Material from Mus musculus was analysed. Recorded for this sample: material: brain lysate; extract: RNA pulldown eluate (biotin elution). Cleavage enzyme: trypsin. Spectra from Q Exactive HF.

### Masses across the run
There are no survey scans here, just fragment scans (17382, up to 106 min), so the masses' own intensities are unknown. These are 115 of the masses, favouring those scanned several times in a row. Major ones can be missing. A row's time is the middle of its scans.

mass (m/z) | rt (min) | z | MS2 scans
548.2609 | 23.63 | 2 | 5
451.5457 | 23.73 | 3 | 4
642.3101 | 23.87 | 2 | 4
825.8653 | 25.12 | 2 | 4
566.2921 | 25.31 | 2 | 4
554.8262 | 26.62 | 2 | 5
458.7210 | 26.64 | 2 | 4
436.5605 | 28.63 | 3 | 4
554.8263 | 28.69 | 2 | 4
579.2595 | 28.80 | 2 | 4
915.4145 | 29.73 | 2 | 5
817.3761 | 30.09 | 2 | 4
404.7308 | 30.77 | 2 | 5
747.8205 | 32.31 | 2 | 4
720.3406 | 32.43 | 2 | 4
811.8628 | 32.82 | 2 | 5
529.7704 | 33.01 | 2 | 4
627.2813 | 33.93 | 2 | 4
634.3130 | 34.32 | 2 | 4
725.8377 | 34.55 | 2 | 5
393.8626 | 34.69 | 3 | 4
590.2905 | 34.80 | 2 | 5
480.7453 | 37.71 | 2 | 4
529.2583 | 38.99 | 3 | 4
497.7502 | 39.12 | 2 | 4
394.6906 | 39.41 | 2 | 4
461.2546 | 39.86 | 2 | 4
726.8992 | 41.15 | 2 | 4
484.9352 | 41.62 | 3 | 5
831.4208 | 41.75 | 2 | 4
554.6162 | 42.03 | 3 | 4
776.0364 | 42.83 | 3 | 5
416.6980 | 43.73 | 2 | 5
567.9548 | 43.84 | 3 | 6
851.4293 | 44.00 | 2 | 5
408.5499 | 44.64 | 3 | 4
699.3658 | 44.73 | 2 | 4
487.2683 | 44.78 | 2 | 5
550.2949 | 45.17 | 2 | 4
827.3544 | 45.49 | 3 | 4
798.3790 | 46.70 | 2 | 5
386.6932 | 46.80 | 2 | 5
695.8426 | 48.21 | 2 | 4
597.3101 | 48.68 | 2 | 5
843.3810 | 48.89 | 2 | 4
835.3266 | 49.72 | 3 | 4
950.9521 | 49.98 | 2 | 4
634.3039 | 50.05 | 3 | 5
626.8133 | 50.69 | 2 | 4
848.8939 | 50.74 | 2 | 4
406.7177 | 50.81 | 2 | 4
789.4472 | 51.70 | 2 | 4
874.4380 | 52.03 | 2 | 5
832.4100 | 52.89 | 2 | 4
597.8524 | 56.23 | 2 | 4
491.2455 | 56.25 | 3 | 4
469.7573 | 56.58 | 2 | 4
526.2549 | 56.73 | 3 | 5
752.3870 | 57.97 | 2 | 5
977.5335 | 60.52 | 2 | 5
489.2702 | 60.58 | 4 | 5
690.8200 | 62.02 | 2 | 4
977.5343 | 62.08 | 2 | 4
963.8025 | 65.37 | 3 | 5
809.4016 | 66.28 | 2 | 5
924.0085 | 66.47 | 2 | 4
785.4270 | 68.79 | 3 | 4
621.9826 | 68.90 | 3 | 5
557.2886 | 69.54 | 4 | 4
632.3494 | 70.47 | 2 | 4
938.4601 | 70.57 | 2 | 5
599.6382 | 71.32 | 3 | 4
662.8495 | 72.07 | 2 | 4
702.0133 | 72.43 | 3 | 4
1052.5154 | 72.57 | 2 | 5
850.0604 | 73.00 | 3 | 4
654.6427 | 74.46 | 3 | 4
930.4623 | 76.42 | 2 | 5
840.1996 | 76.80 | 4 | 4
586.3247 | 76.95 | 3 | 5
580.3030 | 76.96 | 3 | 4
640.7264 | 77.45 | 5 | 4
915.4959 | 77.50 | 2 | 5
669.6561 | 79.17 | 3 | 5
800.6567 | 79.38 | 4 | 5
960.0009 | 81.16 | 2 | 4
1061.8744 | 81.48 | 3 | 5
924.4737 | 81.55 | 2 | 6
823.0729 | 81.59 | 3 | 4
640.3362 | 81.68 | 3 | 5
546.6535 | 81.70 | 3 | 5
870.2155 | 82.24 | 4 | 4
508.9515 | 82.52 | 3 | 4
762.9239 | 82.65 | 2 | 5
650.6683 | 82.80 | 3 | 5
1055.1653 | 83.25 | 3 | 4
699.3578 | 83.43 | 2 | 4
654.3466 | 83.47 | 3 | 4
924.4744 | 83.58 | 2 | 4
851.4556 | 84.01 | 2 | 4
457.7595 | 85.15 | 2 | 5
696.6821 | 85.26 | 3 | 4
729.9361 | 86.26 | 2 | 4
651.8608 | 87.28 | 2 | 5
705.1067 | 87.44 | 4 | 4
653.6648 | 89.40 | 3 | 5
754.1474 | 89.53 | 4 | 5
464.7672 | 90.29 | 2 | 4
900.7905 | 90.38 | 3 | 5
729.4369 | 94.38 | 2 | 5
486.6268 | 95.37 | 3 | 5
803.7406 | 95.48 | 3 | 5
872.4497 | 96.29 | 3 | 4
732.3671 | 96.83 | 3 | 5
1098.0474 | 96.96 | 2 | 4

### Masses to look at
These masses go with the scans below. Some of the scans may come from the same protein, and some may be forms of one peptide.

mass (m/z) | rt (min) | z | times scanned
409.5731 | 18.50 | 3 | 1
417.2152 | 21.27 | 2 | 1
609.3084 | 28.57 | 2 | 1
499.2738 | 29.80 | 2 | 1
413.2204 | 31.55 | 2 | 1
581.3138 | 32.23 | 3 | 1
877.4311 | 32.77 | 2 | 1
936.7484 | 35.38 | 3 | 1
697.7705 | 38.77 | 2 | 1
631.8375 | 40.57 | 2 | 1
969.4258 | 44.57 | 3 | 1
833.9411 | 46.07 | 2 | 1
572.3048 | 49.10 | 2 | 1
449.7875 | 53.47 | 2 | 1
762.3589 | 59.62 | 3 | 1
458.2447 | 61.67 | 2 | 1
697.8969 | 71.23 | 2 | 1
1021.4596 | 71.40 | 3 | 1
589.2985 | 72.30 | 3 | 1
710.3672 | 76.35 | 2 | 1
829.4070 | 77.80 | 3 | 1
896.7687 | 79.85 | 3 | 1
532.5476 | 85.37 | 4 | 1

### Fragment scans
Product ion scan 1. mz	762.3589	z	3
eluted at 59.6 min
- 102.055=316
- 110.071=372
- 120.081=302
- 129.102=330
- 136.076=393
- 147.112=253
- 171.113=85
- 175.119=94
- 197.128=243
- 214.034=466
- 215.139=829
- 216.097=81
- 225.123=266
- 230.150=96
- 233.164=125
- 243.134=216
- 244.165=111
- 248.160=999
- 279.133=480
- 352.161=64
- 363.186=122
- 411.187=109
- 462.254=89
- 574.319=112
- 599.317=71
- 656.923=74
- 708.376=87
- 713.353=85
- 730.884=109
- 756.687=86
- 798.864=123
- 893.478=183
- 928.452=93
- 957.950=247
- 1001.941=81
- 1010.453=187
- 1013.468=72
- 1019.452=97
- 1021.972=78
Labelled peaks: 147.112 [y1 +K], 248.160 [y2 +T], 363.186 [y3 +D], 462.254 [y4 +V], 599.317 [y5 +H], 713.353 [y6 +N], 928.452 [y8 +NT], 798.864 [y14++], 1021.972 [y18++], 243.134 [b2 +EL], 1019.452 [b18++], 129.102 [y1-H2O], 230.150 [y2-H2O], 1013.468 [y18-NH3++], 225.123 [b2-H2O], 411.187 [b4-H2O], 1010.453 [b18-H2O++], 102.055 [a1], 215.139 [a2], 756.687 [precursor-NH3+++], 171.113 [int GL], 216.097 [int NT], 352.161 [int HVD], 110.071 [imm H], 120.081 [imm F]
Call: ELEGLFHTIDSDNTNHVDTK
Confidence in the match: fairly confident, 90%

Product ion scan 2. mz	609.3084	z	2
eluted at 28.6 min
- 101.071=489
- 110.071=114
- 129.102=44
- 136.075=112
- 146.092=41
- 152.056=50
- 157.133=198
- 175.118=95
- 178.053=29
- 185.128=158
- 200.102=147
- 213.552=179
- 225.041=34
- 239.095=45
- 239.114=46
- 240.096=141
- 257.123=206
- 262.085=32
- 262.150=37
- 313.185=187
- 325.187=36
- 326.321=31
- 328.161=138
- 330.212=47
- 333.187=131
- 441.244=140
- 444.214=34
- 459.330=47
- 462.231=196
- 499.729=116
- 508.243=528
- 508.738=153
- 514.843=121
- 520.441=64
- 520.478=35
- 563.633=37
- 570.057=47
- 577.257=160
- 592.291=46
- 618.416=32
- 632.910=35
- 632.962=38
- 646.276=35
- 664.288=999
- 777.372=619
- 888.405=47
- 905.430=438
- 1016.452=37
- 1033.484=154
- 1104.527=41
Labelled peaks: 175.118 [y1 +R], 262.150 [y2 +S], 333.187 [y3 +A], 462.231 [y4 +E], 577.257 [y5 +D], 664.288 [y6 +S], 777.372 [y7 +I], 905.430 [y8 +Q], 1033.484 [y9 +Q], 1104.527 [y10 +A], 185.128 [b2 +LA], 313.185 [b3 +Q], 441.244 [b4 +Q], 444.214 [y4-H2O], 646.276 [y6-H2O], 888.405 [y8-NH3], 508.243 [y9-H2O++], 508.738 [y9-NH3++], 157.133 [a2], 200.102 [int AQ], 257.123 [int QQ], 328.161 [int AQQ], 101.071 [imm Q]
Call: LAQQISDEASR
Confidence in the match: confident, 99%

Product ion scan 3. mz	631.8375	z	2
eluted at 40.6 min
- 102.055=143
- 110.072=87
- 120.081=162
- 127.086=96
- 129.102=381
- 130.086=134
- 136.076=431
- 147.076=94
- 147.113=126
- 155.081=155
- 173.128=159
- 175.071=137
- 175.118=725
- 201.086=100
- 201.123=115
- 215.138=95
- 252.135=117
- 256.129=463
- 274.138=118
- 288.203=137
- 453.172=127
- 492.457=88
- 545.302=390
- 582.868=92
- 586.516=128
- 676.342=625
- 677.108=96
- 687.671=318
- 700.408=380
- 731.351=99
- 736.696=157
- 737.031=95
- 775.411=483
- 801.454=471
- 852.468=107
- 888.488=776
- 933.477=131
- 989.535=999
Labelled peaks: 175.118 [y1 +R], 288.203 [y2 +L], 700.408 [y6], 801.454 [y7 +T], 888.488 [y8 +S], 989.535 [y9 +T], 175.071 [b2 +SS], 274.138 [b3 +V], 256.129 [b3-H2O], 147.076 [a2], 173.128 [int VT-CO], 201.123 [int VT]
Call: SSVTSTGNQLLR
Confidence in the match: confident, 99%
Probable co-eluting peptide: ESNGTVMGAELR/2 at m/z 632.30, with 545.302 [y5], 676.342 [y6], 775.411 [y7], 933.477 [y9]

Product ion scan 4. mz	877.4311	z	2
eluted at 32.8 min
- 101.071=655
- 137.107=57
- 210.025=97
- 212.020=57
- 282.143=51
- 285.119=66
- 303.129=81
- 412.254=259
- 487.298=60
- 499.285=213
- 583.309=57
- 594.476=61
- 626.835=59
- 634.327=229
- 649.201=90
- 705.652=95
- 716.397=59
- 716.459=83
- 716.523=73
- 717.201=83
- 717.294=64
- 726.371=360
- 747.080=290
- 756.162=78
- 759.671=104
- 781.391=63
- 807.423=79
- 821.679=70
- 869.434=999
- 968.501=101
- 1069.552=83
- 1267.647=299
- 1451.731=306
Labelled peaks: 412.254 [y4], 499.285 [y5 +S], 869.434 [y9], 968.501 [y10 +V], 1069.552 [y11 +T], 1267.647 [y13 +PT], 634.327 [y13++], 1451.731 [y15 +PS], 726.371 [y15++], 303.129 [b3 +SSQ], 781.391 [y16-H2O++], 285.119 [b3-H2O], 282.143 [int PSP], 583.309 [int PSPTTV], 101.071 [imm Q]
Call: SSQPSPTTVPASDSPPAK
Confidence in the match: fairly confident, 90%

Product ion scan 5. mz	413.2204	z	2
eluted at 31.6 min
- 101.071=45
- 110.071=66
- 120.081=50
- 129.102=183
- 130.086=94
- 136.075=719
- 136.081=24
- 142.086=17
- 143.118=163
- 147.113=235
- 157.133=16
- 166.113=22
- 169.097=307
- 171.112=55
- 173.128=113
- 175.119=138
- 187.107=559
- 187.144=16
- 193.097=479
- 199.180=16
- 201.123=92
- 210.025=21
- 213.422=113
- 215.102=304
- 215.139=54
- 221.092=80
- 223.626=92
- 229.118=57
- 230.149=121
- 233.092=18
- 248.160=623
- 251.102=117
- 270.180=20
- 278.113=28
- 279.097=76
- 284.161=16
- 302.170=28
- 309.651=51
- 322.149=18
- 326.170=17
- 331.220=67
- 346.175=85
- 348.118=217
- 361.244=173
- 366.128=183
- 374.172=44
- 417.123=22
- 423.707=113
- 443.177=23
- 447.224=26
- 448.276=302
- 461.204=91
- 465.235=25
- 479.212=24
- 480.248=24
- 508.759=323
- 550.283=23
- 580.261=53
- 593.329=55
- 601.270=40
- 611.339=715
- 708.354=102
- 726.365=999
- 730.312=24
Labelled peaks: 147.113 [y1 +K], 248.160 [y2 +T], 361.244 [y3 +I], 448.276 [y4 +S], 611.339 [y5 +Y], 726.365 [y6 +D], 215.102 [b2 +VD], 129.102 [y1-H2O], 130.086 [y1-NH3], 230.149 [y2-H2O], 593.329 [y5-H2O], 708.354 [y6-H2O], 187.107 [a2], 173.128 [int SI-CO], 187.144 [int IT-CO], 201.123 [int SI], 215.139 [int IT], 233.092 [int YS-H2O], 251.102 [int YS], 279.097 [int DY], 284.161 [int SIT-H2O], 302.170 [int SIT], 348.118 [int DYS-H2O], 366.128 [int DYS], 465.235 [int YSIT], 479.212 [int DYSI], 136.075 [imm Y]
Call: VDYSITK
Confidence in the match: confident, 99%

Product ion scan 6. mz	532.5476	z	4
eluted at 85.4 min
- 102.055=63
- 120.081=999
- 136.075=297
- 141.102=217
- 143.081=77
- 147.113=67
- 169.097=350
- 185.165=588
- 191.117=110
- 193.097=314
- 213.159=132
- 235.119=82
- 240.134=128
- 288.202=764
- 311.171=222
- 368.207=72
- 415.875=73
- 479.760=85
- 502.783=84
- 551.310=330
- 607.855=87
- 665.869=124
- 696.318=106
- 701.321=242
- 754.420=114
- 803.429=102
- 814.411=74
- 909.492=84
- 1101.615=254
Labelled peaks: 288.202 [y2 +LR], 754.420 [y6], 502.783 [y8++ +HL], 1101.615 [y9 +P], 551.310 [y9++], 607.855 [y10++ +L], 909.492 [y16++], 213.159 [b2 +VL], 185.165 [a2], 141.102 [int PA-CO], 143.081 [int AA], 169.097 [int PA], 235.119 [int PH], 240.134 [int PAA], 311.171 [int PAAA], 120.081 [imm F]
Call: VLPAAAFQDLPHLTHLDLR
Confidence in the match: fairly confident, 90%

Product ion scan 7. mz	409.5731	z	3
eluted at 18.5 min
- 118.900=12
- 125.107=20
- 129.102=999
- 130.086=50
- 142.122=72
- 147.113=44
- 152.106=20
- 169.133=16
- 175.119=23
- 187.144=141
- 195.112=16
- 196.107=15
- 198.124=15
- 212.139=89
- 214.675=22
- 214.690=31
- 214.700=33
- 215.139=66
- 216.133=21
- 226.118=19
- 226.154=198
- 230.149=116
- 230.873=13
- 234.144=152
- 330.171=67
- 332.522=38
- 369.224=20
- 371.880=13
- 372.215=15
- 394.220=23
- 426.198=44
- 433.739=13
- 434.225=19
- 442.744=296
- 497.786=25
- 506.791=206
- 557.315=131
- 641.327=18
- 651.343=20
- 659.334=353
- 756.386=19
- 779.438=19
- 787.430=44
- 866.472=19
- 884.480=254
Labelled peaks: 147.113 [y1 +K], 234.144 [y2 +S], 434.225 [y4 +AE], 659.334 [y6 +PQ], 330.171 [y6++], 787.430 [y7 +K], 394.220 [y7++], 884.480 [y8 +P], 442.744 [y8++], 506.791 [y9++ +K], 557.315 [y10++ +T], 371.880 [y10+++], 215.139 [b2 +LT], 129.102 [y1-H2O], 130.086 [y1-NH3], 216.133 [y2-H2O], 641.327 [y6-H2O], 866.472 [y8-H2O], 433.739 [y8-H2O++], 497.786 [y9-H2O++], 187.144 [a2], 198.124 [int PQ-CO], 212.139 [int TK-H2O], 226.118 [int PQ], 226.154 [int KP], 230.149 [int TK], 426.198 [int PQAE], 651.343 [int PKPQAE], 372.215 [y10+++ M+1]
Call: LTKPKPQAESK
Confidence in the match: confident, 99%

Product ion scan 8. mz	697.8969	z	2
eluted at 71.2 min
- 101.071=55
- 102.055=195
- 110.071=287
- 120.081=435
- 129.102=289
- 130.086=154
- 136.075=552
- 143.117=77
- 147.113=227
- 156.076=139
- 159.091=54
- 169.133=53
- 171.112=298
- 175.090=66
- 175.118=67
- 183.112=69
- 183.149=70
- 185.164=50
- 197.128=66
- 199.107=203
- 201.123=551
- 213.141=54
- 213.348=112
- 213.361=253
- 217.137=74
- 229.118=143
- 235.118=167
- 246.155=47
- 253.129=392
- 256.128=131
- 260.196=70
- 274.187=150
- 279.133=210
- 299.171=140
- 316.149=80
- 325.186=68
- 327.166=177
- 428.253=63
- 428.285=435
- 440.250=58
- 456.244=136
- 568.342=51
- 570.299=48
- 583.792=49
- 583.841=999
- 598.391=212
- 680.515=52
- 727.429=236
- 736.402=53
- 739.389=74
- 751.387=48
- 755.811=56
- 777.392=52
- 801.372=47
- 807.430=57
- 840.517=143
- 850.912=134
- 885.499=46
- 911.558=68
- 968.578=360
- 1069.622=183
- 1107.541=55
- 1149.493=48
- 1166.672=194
Labelled peaks: 147.113 [y1 +K], 260.196 [y2 +L], 428.285 [y4 +PA], 598.391 [y6 +GL], 727.429 [y7 +E], 840.517 [y8 +L], 911.558 [y9 +A], 968.578 [y10 +G], 1069.622 [y11 +T], 1166.672 [y12 +P], 583.841 [y12++], 229.118 [b2 +EV], 129.102 [y1-H2O], 130.086 [y1-NH3], 102.055 [a1], 201.123 [a2], 143.117 [int GL-CO], 169.133 [int VP-CO], 171.112 [int GL], 197.128 [int VP], 199.107 [int PT], 256.128 [int PTG], 327.166 [int PTGA], 440.250 [int PTGAL]
Call: EVPTGALEGLPALK
Confidence in the match: confident, 99%

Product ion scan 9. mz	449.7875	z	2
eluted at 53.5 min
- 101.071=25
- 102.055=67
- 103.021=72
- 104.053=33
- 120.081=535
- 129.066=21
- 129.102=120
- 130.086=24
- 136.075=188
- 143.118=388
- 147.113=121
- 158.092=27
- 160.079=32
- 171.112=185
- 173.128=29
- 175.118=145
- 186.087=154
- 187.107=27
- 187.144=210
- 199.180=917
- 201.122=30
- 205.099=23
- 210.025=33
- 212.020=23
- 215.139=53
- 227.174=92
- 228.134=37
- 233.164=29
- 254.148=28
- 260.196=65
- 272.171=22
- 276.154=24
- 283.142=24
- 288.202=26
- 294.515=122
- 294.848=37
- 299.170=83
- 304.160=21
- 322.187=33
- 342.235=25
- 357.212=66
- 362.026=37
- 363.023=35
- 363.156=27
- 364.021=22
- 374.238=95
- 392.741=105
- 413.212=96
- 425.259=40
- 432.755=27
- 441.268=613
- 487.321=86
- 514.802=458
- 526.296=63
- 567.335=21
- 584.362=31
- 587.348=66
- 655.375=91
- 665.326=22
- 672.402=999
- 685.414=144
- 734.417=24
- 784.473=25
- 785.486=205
Labelled peaks: 147.113 [y1 +K], 260.196 [y2 +L], 374.238 [y3 +N], 487.321 [y4 +L], 672.402 [y6 +GQ], 785.486 [y7 +I], 227.174 [b2 +LI], 129.102 [y1-H2O], 130.086 [y1-NH3], 357.212 [y3-NH3], 655.375 [y6-NH3], 199.180 [a2], 143.118 [int IG-CO], 158.092 [int GQ-CO], 171.112 [int IG], 186.087 [int GQ], 228.134 [int LN], 299.170 [int IGQ], 413.212 [int GQLN], 101.071 [imm Q]
Call: LIGQLNLK
Confidence in the match: fairly confident, 95%

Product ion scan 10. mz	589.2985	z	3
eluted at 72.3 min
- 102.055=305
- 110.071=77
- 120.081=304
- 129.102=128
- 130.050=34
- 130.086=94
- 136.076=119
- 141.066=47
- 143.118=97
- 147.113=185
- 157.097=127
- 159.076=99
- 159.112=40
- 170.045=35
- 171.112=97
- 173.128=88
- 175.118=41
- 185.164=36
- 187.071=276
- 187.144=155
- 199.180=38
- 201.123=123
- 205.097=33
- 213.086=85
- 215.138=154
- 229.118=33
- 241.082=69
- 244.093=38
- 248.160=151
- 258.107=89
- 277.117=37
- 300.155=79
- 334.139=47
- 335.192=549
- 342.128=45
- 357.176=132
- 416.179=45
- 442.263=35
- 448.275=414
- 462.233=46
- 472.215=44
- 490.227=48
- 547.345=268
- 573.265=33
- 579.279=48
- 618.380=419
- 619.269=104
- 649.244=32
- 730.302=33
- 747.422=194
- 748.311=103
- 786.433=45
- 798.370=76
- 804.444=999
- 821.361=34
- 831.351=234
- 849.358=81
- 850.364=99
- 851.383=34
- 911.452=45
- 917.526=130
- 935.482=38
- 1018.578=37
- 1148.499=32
Labelled peaks: 147.113 [y1 +K], 248.160 [y2 +T], 335.192 [y3 +S], 448.275 [y4 +I], 547.345 [y5 +V], 618.380 [y6 +A], 747.422 [y7 +E], 804.444 [y8 +G], 917.526 [y9 +L], 1018.578 [y10 +T], 157.097 [b2 +VG], 490.227 [b5 +EGF], 619.269 [b6 +E], 748.311 [b7 +E], 849.358 [b8 +T], 1148.499 [b11 +LGE], 130.086 [y1-NH3], 786.433 [y8-H2O], 472.215 [b5-H2O], 730.302 [b7-H2O], 831.351 [b8-H2O], 129.102 [a2], 462.233 [a5], 821.361 [a8], 143.118 [int LG-CO], 159.076 [int GE-CO], 171.112 [int LG], 173.128 [int IS-CO], 187.071 [int GE], 187.144 [int TL-CO], 201.123 [int IS], 205.097 [int GF], 215.138 [int TL], 244.093 [int GEG], 258.107 [int GEA], 277.117 [int FE], 300.155 [int LGE], 334.139 [int EGF], 357.176 [int GEAV], 102.055 [imm E], 120.081 [imm F]
Call: VGEGFEETLGEAVISTK
Confidence in the match: tentative, 50%
Also possible: VGEGFEETLGEAVLSTK [tentative, 50%]
The sequence fits with Ile and with Leu.

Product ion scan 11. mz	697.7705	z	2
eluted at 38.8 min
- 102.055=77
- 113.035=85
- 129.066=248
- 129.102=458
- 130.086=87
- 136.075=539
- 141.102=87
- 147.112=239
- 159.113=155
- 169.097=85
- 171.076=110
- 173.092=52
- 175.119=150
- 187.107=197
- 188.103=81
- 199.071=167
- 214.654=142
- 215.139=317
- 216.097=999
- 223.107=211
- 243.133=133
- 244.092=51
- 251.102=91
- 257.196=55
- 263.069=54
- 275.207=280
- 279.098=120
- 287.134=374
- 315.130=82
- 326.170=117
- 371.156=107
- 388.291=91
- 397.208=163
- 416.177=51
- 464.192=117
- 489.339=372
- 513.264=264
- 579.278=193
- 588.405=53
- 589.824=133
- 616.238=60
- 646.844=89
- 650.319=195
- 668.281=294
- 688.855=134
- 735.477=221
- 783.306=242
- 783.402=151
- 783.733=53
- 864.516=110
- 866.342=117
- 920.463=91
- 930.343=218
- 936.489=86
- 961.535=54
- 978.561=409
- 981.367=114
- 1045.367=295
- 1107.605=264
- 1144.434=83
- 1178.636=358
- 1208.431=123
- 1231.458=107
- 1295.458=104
Labelled peaks: 175.119 [y1 +R], 464.192 [y3 +C(cam)E], 668.281 [y5 +GF], 783.306 [y6 +D], 930.343 [y7 +M(ox)], 1045.367 [y8 +D], 1208.431 [y9 +Y], 1295.458 [y10 +S], 187.107 [b2 +VS], 287.134 [y2-NH3], 866.342 [y7-CH4SO], 981.367 [y8-CH4SO], 1144.434 [y9-CH4SO], 1231.458 [y10-CH4SO], 169.097 [b2-H2O], 159.113 [a2], 102.055 [imm E], 136.075 [imm Y]
Call: VSYDM(ox)DGFC(cam)ER
Confidence in the match: confident, 99%
Probable co-eluting peptide: TNAENEFVTIKK/2 at m/z 697.37, with 147.112 [y1], 216.097 [b2], 275.207 [y2], 388.291 [y3], 416.177 [b4], 489.339 [y4], 588.405 [y5], 735.477 [y6], 864.516 [y7], 978.561 [y8], 1107.605 [y9], 1178.636 [y10]

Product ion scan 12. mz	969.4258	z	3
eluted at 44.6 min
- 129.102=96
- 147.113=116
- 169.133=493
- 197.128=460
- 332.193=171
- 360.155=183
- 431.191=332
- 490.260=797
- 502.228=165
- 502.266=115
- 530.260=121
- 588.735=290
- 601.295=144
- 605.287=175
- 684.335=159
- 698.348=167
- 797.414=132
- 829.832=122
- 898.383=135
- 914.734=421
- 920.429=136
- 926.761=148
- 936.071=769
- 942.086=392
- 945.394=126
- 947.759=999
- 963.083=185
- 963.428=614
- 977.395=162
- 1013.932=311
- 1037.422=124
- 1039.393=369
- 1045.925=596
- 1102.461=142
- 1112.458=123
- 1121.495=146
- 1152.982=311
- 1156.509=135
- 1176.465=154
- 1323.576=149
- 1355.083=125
Labelled peaks: no ion series assigned
Call: none found

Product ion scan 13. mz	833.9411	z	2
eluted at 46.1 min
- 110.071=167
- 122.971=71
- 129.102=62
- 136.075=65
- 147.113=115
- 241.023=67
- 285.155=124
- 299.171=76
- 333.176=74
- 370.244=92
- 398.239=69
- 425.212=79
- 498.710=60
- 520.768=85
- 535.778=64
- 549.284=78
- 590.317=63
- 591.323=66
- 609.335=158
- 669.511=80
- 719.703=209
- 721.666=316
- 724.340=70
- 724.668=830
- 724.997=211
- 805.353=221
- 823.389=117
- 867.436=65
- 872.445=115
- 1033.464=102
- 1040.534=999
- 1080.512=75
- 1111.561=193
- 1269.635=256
Labelled peaks: 147.113 [y1 +K], 333.176 [y3 +DA], 590.317 [y6 +SAV], 872.445 [y10], 1040.534 [y12 +PA], 520.768 [y12++], 1111.561 [y13 +A], 1269.635 [y15 +GT], 299.171 [b4], 398.239 [b5 +V], 129.102 [y1-H2O], 609.335 [b8-H2O], 370.244 [a5]
Call: ALGGVGTAPAGGPASAVDAK
Confidence in the match: fairly confident, 90%

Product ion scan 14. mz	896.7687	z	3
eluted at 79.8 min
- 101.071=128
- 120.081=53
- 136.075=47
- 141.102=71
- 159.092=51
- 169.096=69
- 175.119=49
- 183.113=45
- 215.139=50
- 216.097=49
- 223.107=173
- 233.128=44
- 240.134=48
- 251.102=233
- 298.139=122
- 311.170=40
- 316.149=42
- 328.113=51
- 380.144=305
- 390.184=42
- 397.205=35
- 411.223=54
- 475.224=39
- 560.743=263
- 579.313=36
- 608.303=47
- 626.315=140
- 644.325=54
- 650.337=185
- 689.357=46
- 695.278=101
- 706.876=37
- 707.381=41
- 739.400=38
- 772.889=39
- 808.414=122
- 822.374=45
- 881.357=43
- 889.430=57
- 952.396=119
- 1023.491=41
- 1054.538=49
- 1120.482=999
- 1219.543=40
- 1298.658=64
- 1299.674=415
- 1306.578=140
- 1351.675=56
Labelled peaks: 695.278 [y6], 881.357 [y7 +W], 952.396 [y8 +A], 1120.482 [y10 +PA], 560.743 [y10++], 1219.543 [y11 +V], 1306.578 [y12 +S], 316.149 [b3 +VDT], 644.325 [b6 +LSQ], 1054.538 [b10], 298.139 [b3-H2O], 411.223 [b4-H2O], 626.315 [b6-H2O], 141.102 [int PA-CO], 169.096 [int PA], 215.139 [int TL], 216.097 [int SQ], 240.134 [int PAA], 101.071 [imm Q], 159.092 [imm W]
Call: VDTLSQPEALSQISVPAAWC(cam)TSGRD
Confidence in the match: fairly confident, 90%

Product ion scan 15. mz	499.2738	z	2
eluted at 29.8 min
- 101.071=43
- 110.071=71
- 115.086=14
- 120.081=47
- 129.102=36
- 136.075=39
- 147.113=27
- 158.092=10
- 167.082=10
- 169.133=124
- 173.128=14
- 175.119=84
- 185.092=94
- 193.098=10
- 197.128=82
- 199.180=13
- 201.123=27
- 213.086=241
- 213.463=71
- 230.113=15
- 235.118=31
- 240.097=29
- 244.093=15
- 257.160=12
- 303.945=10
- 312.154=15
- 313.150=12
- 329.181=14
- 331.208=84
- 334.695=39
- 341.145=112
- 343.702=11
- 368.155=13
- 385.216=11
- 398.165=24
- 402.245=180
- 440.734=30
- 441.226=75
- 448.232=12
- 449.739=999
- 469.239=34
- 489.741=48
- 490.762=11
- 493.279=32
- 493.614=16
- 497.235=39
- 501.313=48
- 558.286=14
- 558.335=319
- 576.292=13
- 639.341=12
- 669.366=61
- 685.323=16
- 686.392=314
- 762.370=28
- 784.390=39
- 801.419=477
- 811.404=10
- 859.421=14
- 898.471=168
Labelled peaks: 175.119 [y1 +R], 331.208 [y3 +GV], 402.245 [y4 +A], 501.313 [y5 +V], 558.335 [y6 +G], 686.392 [y7 +Q], 343.702 [y7++], 801.419 [y8 +D], 898.471 [y9 +P], 449.739 [y9++], 197.128 [b2 +VP], 312.154 [b3 +D], 497.235 [b5 +QG], 158.092 [y1-NH3], 257.160 [y2-NH3], 385.216 [y4-NH3], 669.366 [y7-NH3], 784.390 [y8-NH3], 440.734 [y9-H2O++], 441.226 [y9-NH3++], 169.133 [a2], 469.239 [a5], 490.762 [precursor-NH3++], 185.092 [int PD-CO], 213.086 [int PD], 244.093 [int DQ], 341.145 [int PDQ], 398.165 [int PDQG], 101.071 [imm Q]
Call: VPDQGVAGVR
Confidence in the match: confident, 99%

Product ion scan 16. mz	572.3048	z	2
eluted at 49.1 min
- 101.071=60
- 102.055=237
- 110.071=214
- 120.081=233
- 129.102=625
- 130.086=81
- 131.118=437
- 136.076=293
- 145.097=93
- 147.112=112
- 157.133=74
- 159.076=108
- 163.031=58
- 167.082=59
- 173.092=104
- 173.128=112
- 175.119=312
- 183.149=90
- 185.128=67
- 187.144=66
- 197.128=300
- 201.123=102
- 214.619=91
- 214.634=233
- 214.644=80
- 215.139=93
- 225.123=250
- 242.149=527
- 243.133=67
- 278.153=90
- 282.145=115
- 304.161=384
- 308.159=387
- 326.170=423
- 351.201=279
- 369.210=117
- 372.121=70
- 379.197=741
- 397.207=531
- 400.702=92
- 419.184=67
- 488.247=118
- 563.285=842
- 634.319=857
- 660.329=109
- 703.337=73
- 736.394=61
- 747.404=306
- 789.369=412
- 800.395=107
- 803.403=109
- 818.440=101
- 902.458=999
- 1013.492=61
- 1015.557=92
Labelled peaks: 175.119 [y1 +R], 304.161 [y2 +E], 419.184 [y3 +D], 660.329 [y5 +QL], 789.369 [y6 +E], 902.458 [y7 +L], 242.149 [b2 +LQ], 1013.492 [y8-NH3], 225.123 [b2-NH3], 101.071 [imm Q], 102.055 [imm E]
Call: LQLEQLDER
Confidence in the match: confident, 99%

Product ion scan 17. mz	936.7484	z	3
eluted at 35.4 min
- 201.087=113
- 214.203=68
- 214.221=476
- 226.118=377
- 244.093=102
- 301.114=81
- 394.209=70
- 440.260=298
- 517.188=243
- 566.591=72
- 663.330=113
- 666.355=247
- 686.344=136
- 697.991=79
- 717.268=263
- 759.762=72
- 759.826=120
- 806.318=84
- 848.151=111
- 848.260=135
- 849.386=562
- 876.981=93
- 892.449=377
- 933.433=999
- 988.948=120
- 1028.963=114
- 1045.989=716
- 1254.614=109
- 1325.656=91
Labelled peaks: no ion series assigned
Call: no reliable match
A peptide near this m/z would explain some peaks: AETDQGDPQPAPC(cam)DAPAGHPEPEPPAR/3 at m/z 936.41, with 201.087 [b2], 440.260 [y4], 666.355 [y6], 717.268 [b7], 892.449 [y8], 1254.614 [y12], 1325.656 [y13]

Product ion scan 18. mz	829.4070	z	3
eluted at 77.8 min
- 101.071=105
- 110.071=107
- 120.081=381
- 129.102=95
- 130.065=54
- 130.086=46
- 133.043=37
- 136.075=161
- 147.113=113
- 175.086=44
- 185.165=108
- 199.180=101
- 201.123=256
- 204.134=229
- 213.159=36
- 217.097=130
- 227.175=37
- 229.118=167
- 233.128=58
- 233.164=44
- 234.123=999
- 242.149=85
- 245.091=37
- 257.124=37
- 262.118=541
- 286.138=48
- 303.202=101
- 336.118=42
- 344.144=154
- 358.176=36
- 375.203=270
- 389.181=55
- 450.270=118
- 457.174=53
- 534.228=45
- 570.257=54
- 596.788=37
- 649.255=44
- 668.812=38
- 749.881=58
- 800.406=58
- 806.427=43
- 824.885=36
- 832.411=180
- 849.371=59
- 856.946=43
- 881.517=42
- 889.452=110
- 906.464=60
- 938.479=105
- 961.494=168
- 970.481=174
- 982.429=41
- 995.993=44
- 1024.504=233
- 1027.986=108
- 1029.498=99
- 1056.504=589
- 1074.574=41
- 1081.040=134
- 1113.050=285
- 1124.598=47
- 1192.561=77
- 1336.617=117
Labelled peaks: 147.113 [y1 +K], 204.134 [y2 +G], 303.202 [y3 +V], 450.270 [y4 +F], 832.411 [y14++], 970.481 [y16++ +YI], 1027.986 [y17++ +D], 1056.504 [y18++ +G], 1113.050 [y19++ +I], 262.118 [b2 +NF], 375.203 [b3 +I], 129.102 [y1-H2O], 130.086 [y1-NH3], 800.406 [y14-CH4SO++], 938.479 [y16-CH4SO++], 995.993 [y17-CH4SO++], 1024.504 [y18-CH4SO++], 245.091 [b2-NH3], 358.176 [b3-NH3], 234.123 [a2], 242.149 [int LQ], 257.124 [int QQ], 286.138 [int IGD], 336.118 [int GDY], 101.071 [imm Q], 120.081 [imm F], 136.075 [imm Y]
Call: NFIGDYIGM(ox)EERPELQQFVGK
Confidence in the match: fairly confident, 90%

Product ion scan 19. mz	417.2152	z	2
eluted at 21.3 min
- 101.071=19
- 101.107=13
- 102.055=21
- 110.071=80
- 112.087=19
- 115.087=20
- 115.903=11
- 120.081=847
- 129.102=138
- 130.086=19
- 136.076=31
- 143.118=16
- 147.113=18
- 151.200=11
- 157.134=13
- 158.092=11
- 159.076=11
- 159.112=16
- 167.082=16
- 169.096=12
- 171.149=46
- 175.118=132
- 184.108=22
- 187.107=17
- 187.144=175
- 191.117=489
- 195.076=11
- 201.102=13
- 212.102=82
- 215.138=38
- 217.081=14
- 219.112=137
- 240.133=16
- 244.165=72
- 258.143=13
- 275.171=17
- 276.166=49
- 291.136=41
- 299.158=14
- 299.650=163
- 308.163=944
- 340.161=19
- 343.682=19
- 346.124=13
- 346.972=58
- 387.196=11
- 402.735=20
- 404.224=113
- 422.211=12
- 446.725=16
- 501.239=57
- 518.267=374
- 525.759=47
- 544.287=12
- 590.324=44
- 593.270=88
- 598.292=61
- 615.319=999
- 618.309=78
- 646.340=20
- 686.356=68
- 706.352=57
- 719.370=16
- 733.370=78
Labelled peaks: 175.118 [y1 +R], 276.166 [y2 +T], 404.224 [y3 +Q], 518.267 [y4 +N], 615.319 [y5 +P], 308.163 [y5++], 686.356 [y6 +A], 343.682 [y6++], 219.112 [b2 +FA], 158.092 [y1-NH3], 387.196 [y3-NH3], 501.239 [y4-NH3], 598.292 [y5-NH3], 299.158 [y5-H2O++], 299.650 [y5-NH3++], 201.102 [b2-H2O], 191.117 [a2], 169.096 [int AP], 184.108 [int PN-CO], 212.102 [int PN], 340.161 [int PNQ], 101.071 [imm Q], 112.087 [imm R-NH3], 120.081 [imm F]
Call: FAPNQTR
Confidence in the match: confident, 99%

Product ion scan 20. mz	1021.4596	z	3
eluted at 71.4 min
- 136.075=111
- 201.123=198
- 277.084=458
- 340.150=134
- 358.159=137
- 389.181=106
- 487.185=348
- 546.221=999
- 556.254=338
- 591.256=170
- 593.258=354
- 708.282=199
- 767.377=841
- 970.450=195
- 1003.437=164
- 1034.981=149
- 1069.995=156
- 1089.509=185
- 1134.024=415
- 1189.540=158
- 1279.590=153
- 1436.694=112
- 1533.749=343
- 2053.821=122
Labelled peaks: 556.254 [y4], 1089.509 [y9], 1436.694 [y12 +PHI], 1533.749 [y13 +P], 767.377 [y13++], 970.450 [y16++ +YEN], 1069.995 [y18++ +AQ], 1134.024 [y20++ +GA], 1279.590 [y22++ +YQ], 358.159 [b3 +EVE], 1189.540 [y21-NH3++], 340.150 [b3-H2O], 487.185 [b4-H2O], 201.123 [a2], 277.084 [int EM(ox)], 136.075 [imm Y]
Call: EVEM(ox)YQGAAQYENPPHIYALADSMYR
Confidence in the match: fairly confident, 90%

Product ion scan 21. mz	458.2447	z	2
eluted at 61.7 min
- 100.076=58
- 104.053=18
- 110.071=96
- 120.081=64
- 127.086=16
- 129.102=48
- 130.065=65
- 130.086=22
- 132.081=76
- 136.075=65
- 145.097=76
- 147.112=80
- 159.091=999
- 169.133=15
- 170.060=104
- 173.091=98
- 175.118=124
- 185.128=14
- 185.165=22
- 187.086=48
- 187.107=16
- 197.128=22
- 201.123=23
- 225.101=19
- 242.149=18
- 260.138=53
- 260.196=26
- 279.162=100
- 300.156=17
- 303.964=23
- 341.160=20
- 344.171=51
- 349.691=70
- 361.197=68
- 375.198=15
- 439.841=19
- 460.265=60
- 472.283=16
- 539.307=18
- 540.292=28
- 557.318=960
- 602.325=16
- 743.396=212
Labelled peaks: 175.118 [y1 +R], 361.197 [y2 +W], 460.265 [y3 +V], 557.318 [y4 +P], 279.162 [y4++], 743.396 [y5 +W], 173.091 [b2 +AT], 344.171 [y2-NH3], 539.307 [y4-H2O], 540.292 [y4-NH3], 341.160 [b3-H2O], 145.097 [a2], 169.133 [int PV-CO], 197.128 [int PV], 159.091 [imm W]
Call: ATWPVWR
Confidence in the match: confident, 99%

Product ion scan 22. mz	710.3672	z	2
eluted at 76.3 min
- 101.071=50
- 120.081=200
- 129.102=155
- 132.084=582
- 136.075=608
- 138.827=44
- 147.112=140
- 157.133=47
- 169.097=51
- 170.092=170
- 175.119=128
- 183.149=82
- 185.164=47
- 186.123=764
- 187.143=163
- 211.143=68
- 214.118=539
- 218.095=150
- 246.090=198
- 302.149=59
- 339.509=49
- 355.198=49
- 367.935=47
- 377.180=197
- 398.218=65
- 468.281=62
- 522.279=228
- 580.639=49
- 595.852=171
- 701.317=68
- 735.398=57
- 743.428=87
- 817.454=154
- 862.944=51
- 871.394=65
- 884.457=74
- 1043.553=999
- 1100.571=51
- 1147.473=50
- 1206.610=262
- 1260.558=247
Labelled peaks: 175.119 [y1 +R], 817.454 [y7], 1043.553 [y9 +PE], 522.279 [y9++], 1206.610 [y10 +Y], 214.118 [b2 +NV], 377.180 [b3 +Y], 186.123 [a2], 136.075 [imm Y]
Call: NVYPEDMIVALR
Confidence in the match: fairly confident, 90%

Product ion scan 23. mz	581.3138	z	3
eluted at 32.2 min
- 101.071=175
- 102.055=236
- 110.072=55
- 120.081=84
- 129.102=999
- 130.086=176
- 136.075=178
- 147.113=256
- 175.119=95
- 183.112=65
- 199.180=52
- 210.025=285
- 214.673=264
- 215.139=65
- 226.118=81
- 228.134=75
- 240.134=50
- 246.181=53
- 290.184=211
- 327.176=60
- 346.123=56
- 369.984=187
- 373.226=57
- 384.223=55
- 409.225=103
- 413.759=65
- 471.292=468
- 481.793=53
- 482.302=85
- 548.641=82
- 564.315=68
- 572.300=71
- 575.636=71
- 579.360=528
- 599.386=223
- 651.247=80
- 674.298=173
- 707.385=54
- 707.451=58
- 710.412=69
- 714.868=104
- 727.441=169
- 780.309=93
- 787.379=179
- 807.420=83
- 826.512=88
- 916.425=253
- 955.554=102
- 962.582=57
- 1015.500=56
Labelled peaks: 147.113 [y1 +K], 246.181 [y2 +V], 471.292 [y4 +PQ], 599.386 [y5 +K], 727.441 [y6 +Q], 826.512 [y7 +V], 413.759 [y7++], 955.554 [y8 +E], 707.385 [y12++], 807.420 [y14++ +AE], 674.298 [b6], 787.379 [b7 +L], 916.425 [b8 +E], 1015.500 [b9 +V], 129.102 [y1-H2O], 130.086 [y1-NH3], 710.412 [y6-NH3], 183.112 [b2-NH3], 575.636 [precursor-NH3+++], 346.123 [int ESE], 101.071 [imm Q], 102.055 [imm E]
Call: KAESEELEVQKPQVK
Confidence in the match: confident, 99%

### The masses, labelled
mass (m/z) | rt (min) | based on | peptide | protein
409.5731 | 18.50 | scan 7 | LTKPKPQAESK | Ptn
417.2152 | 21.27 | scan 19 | FAPNQTR | Epb41l1
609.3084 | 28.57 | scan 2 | LAQQISDEASR | Usp9x
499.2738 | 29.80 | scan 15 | VPDQGVAGVR | Myo1e
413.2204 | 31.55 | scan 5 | VDYSITK | Tra2a
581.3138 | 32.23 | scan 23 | KAESEELEVQKPQVK | Srcin1
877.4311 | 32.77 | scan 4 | SSQPSPTTVPASDSPPAK | Map7d1
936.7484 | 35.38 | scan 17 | not assigned | -
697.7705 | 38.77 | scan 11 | VSYDM(ox)DGFC(cam)ER | Myo1e
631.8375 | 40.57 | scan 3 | SSVTSTGNQLLR | Syne1
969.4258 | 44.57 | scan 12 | not assigned | -
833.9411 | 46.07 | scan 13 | ALGGVGTAPAGGPASAVDAK | Lmtk3
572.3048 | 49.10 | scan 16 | LQLEQLDER | Syne1
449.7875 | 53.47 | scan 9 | LIGQLNLK | Usp9x
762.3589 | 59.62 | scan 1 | ELEGLFHTIDSDNTNHVDTK | Necab2
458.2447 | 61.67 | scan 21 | ATWPVWR | Myo1e
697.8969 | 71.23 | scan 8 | EVPTGALEGLPALK | Chadl
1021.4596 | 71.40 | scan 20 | EVEM(ox)YQGAAQYENPPHIYALADSMYR | Myo1e
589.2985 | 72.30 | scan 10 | VGEGFEETLGEAVISTK (I or L uncertain) | Ina
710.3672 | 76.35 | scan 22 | NVYPEDMIVALR | Rprd2
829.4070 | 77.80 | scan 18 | NFIGDYIGM(ox)EERPELQQFVGK | Myo1e
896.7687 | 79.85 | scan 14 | VDTLSQPEALSQISVPAAWC(cam)TSGRD | Necab2
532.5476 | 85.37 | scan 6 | VLPAAAFQDLPHLTHLDLR | Chadl

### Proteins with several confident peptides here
- Scans 1 and 14: 2 peptides of N-terminal EF-hand calcium-binding protein 2 (Necab2, Q91ZP9). These scans cover residues 101-120 and 365-389 of its 389 residues.
- Scans 2 and 9: 2 peptides of Ubiquitin carboxyl-terminal hydrolase 9X (Usp9x, P70398). These scans cover residues 949-956 and 1221-1231 of its 2559 residues.
- Scans 3 and 16: 2 peptides of Nesprin-1 (Syne1, Q6ZWR6). These scans cover residues 1735-1743 and 6860-6871 of its 8799 residues.
- Scans 6 and 8: 2 peptides of Chondroadherin-like protein (Chadl, E9Q7T7). These scans cover residues 75-93 and 582-595 of its 748 residues.
- Scans 11, 15, 18, 20 and 21: 5 peptides of Unconventional myosin-Ie (Myo1e, E9Q634). These scans cover residues 72-97, 511-521, 642-648, 740-760 and 1019-1028 of its 1107 residues.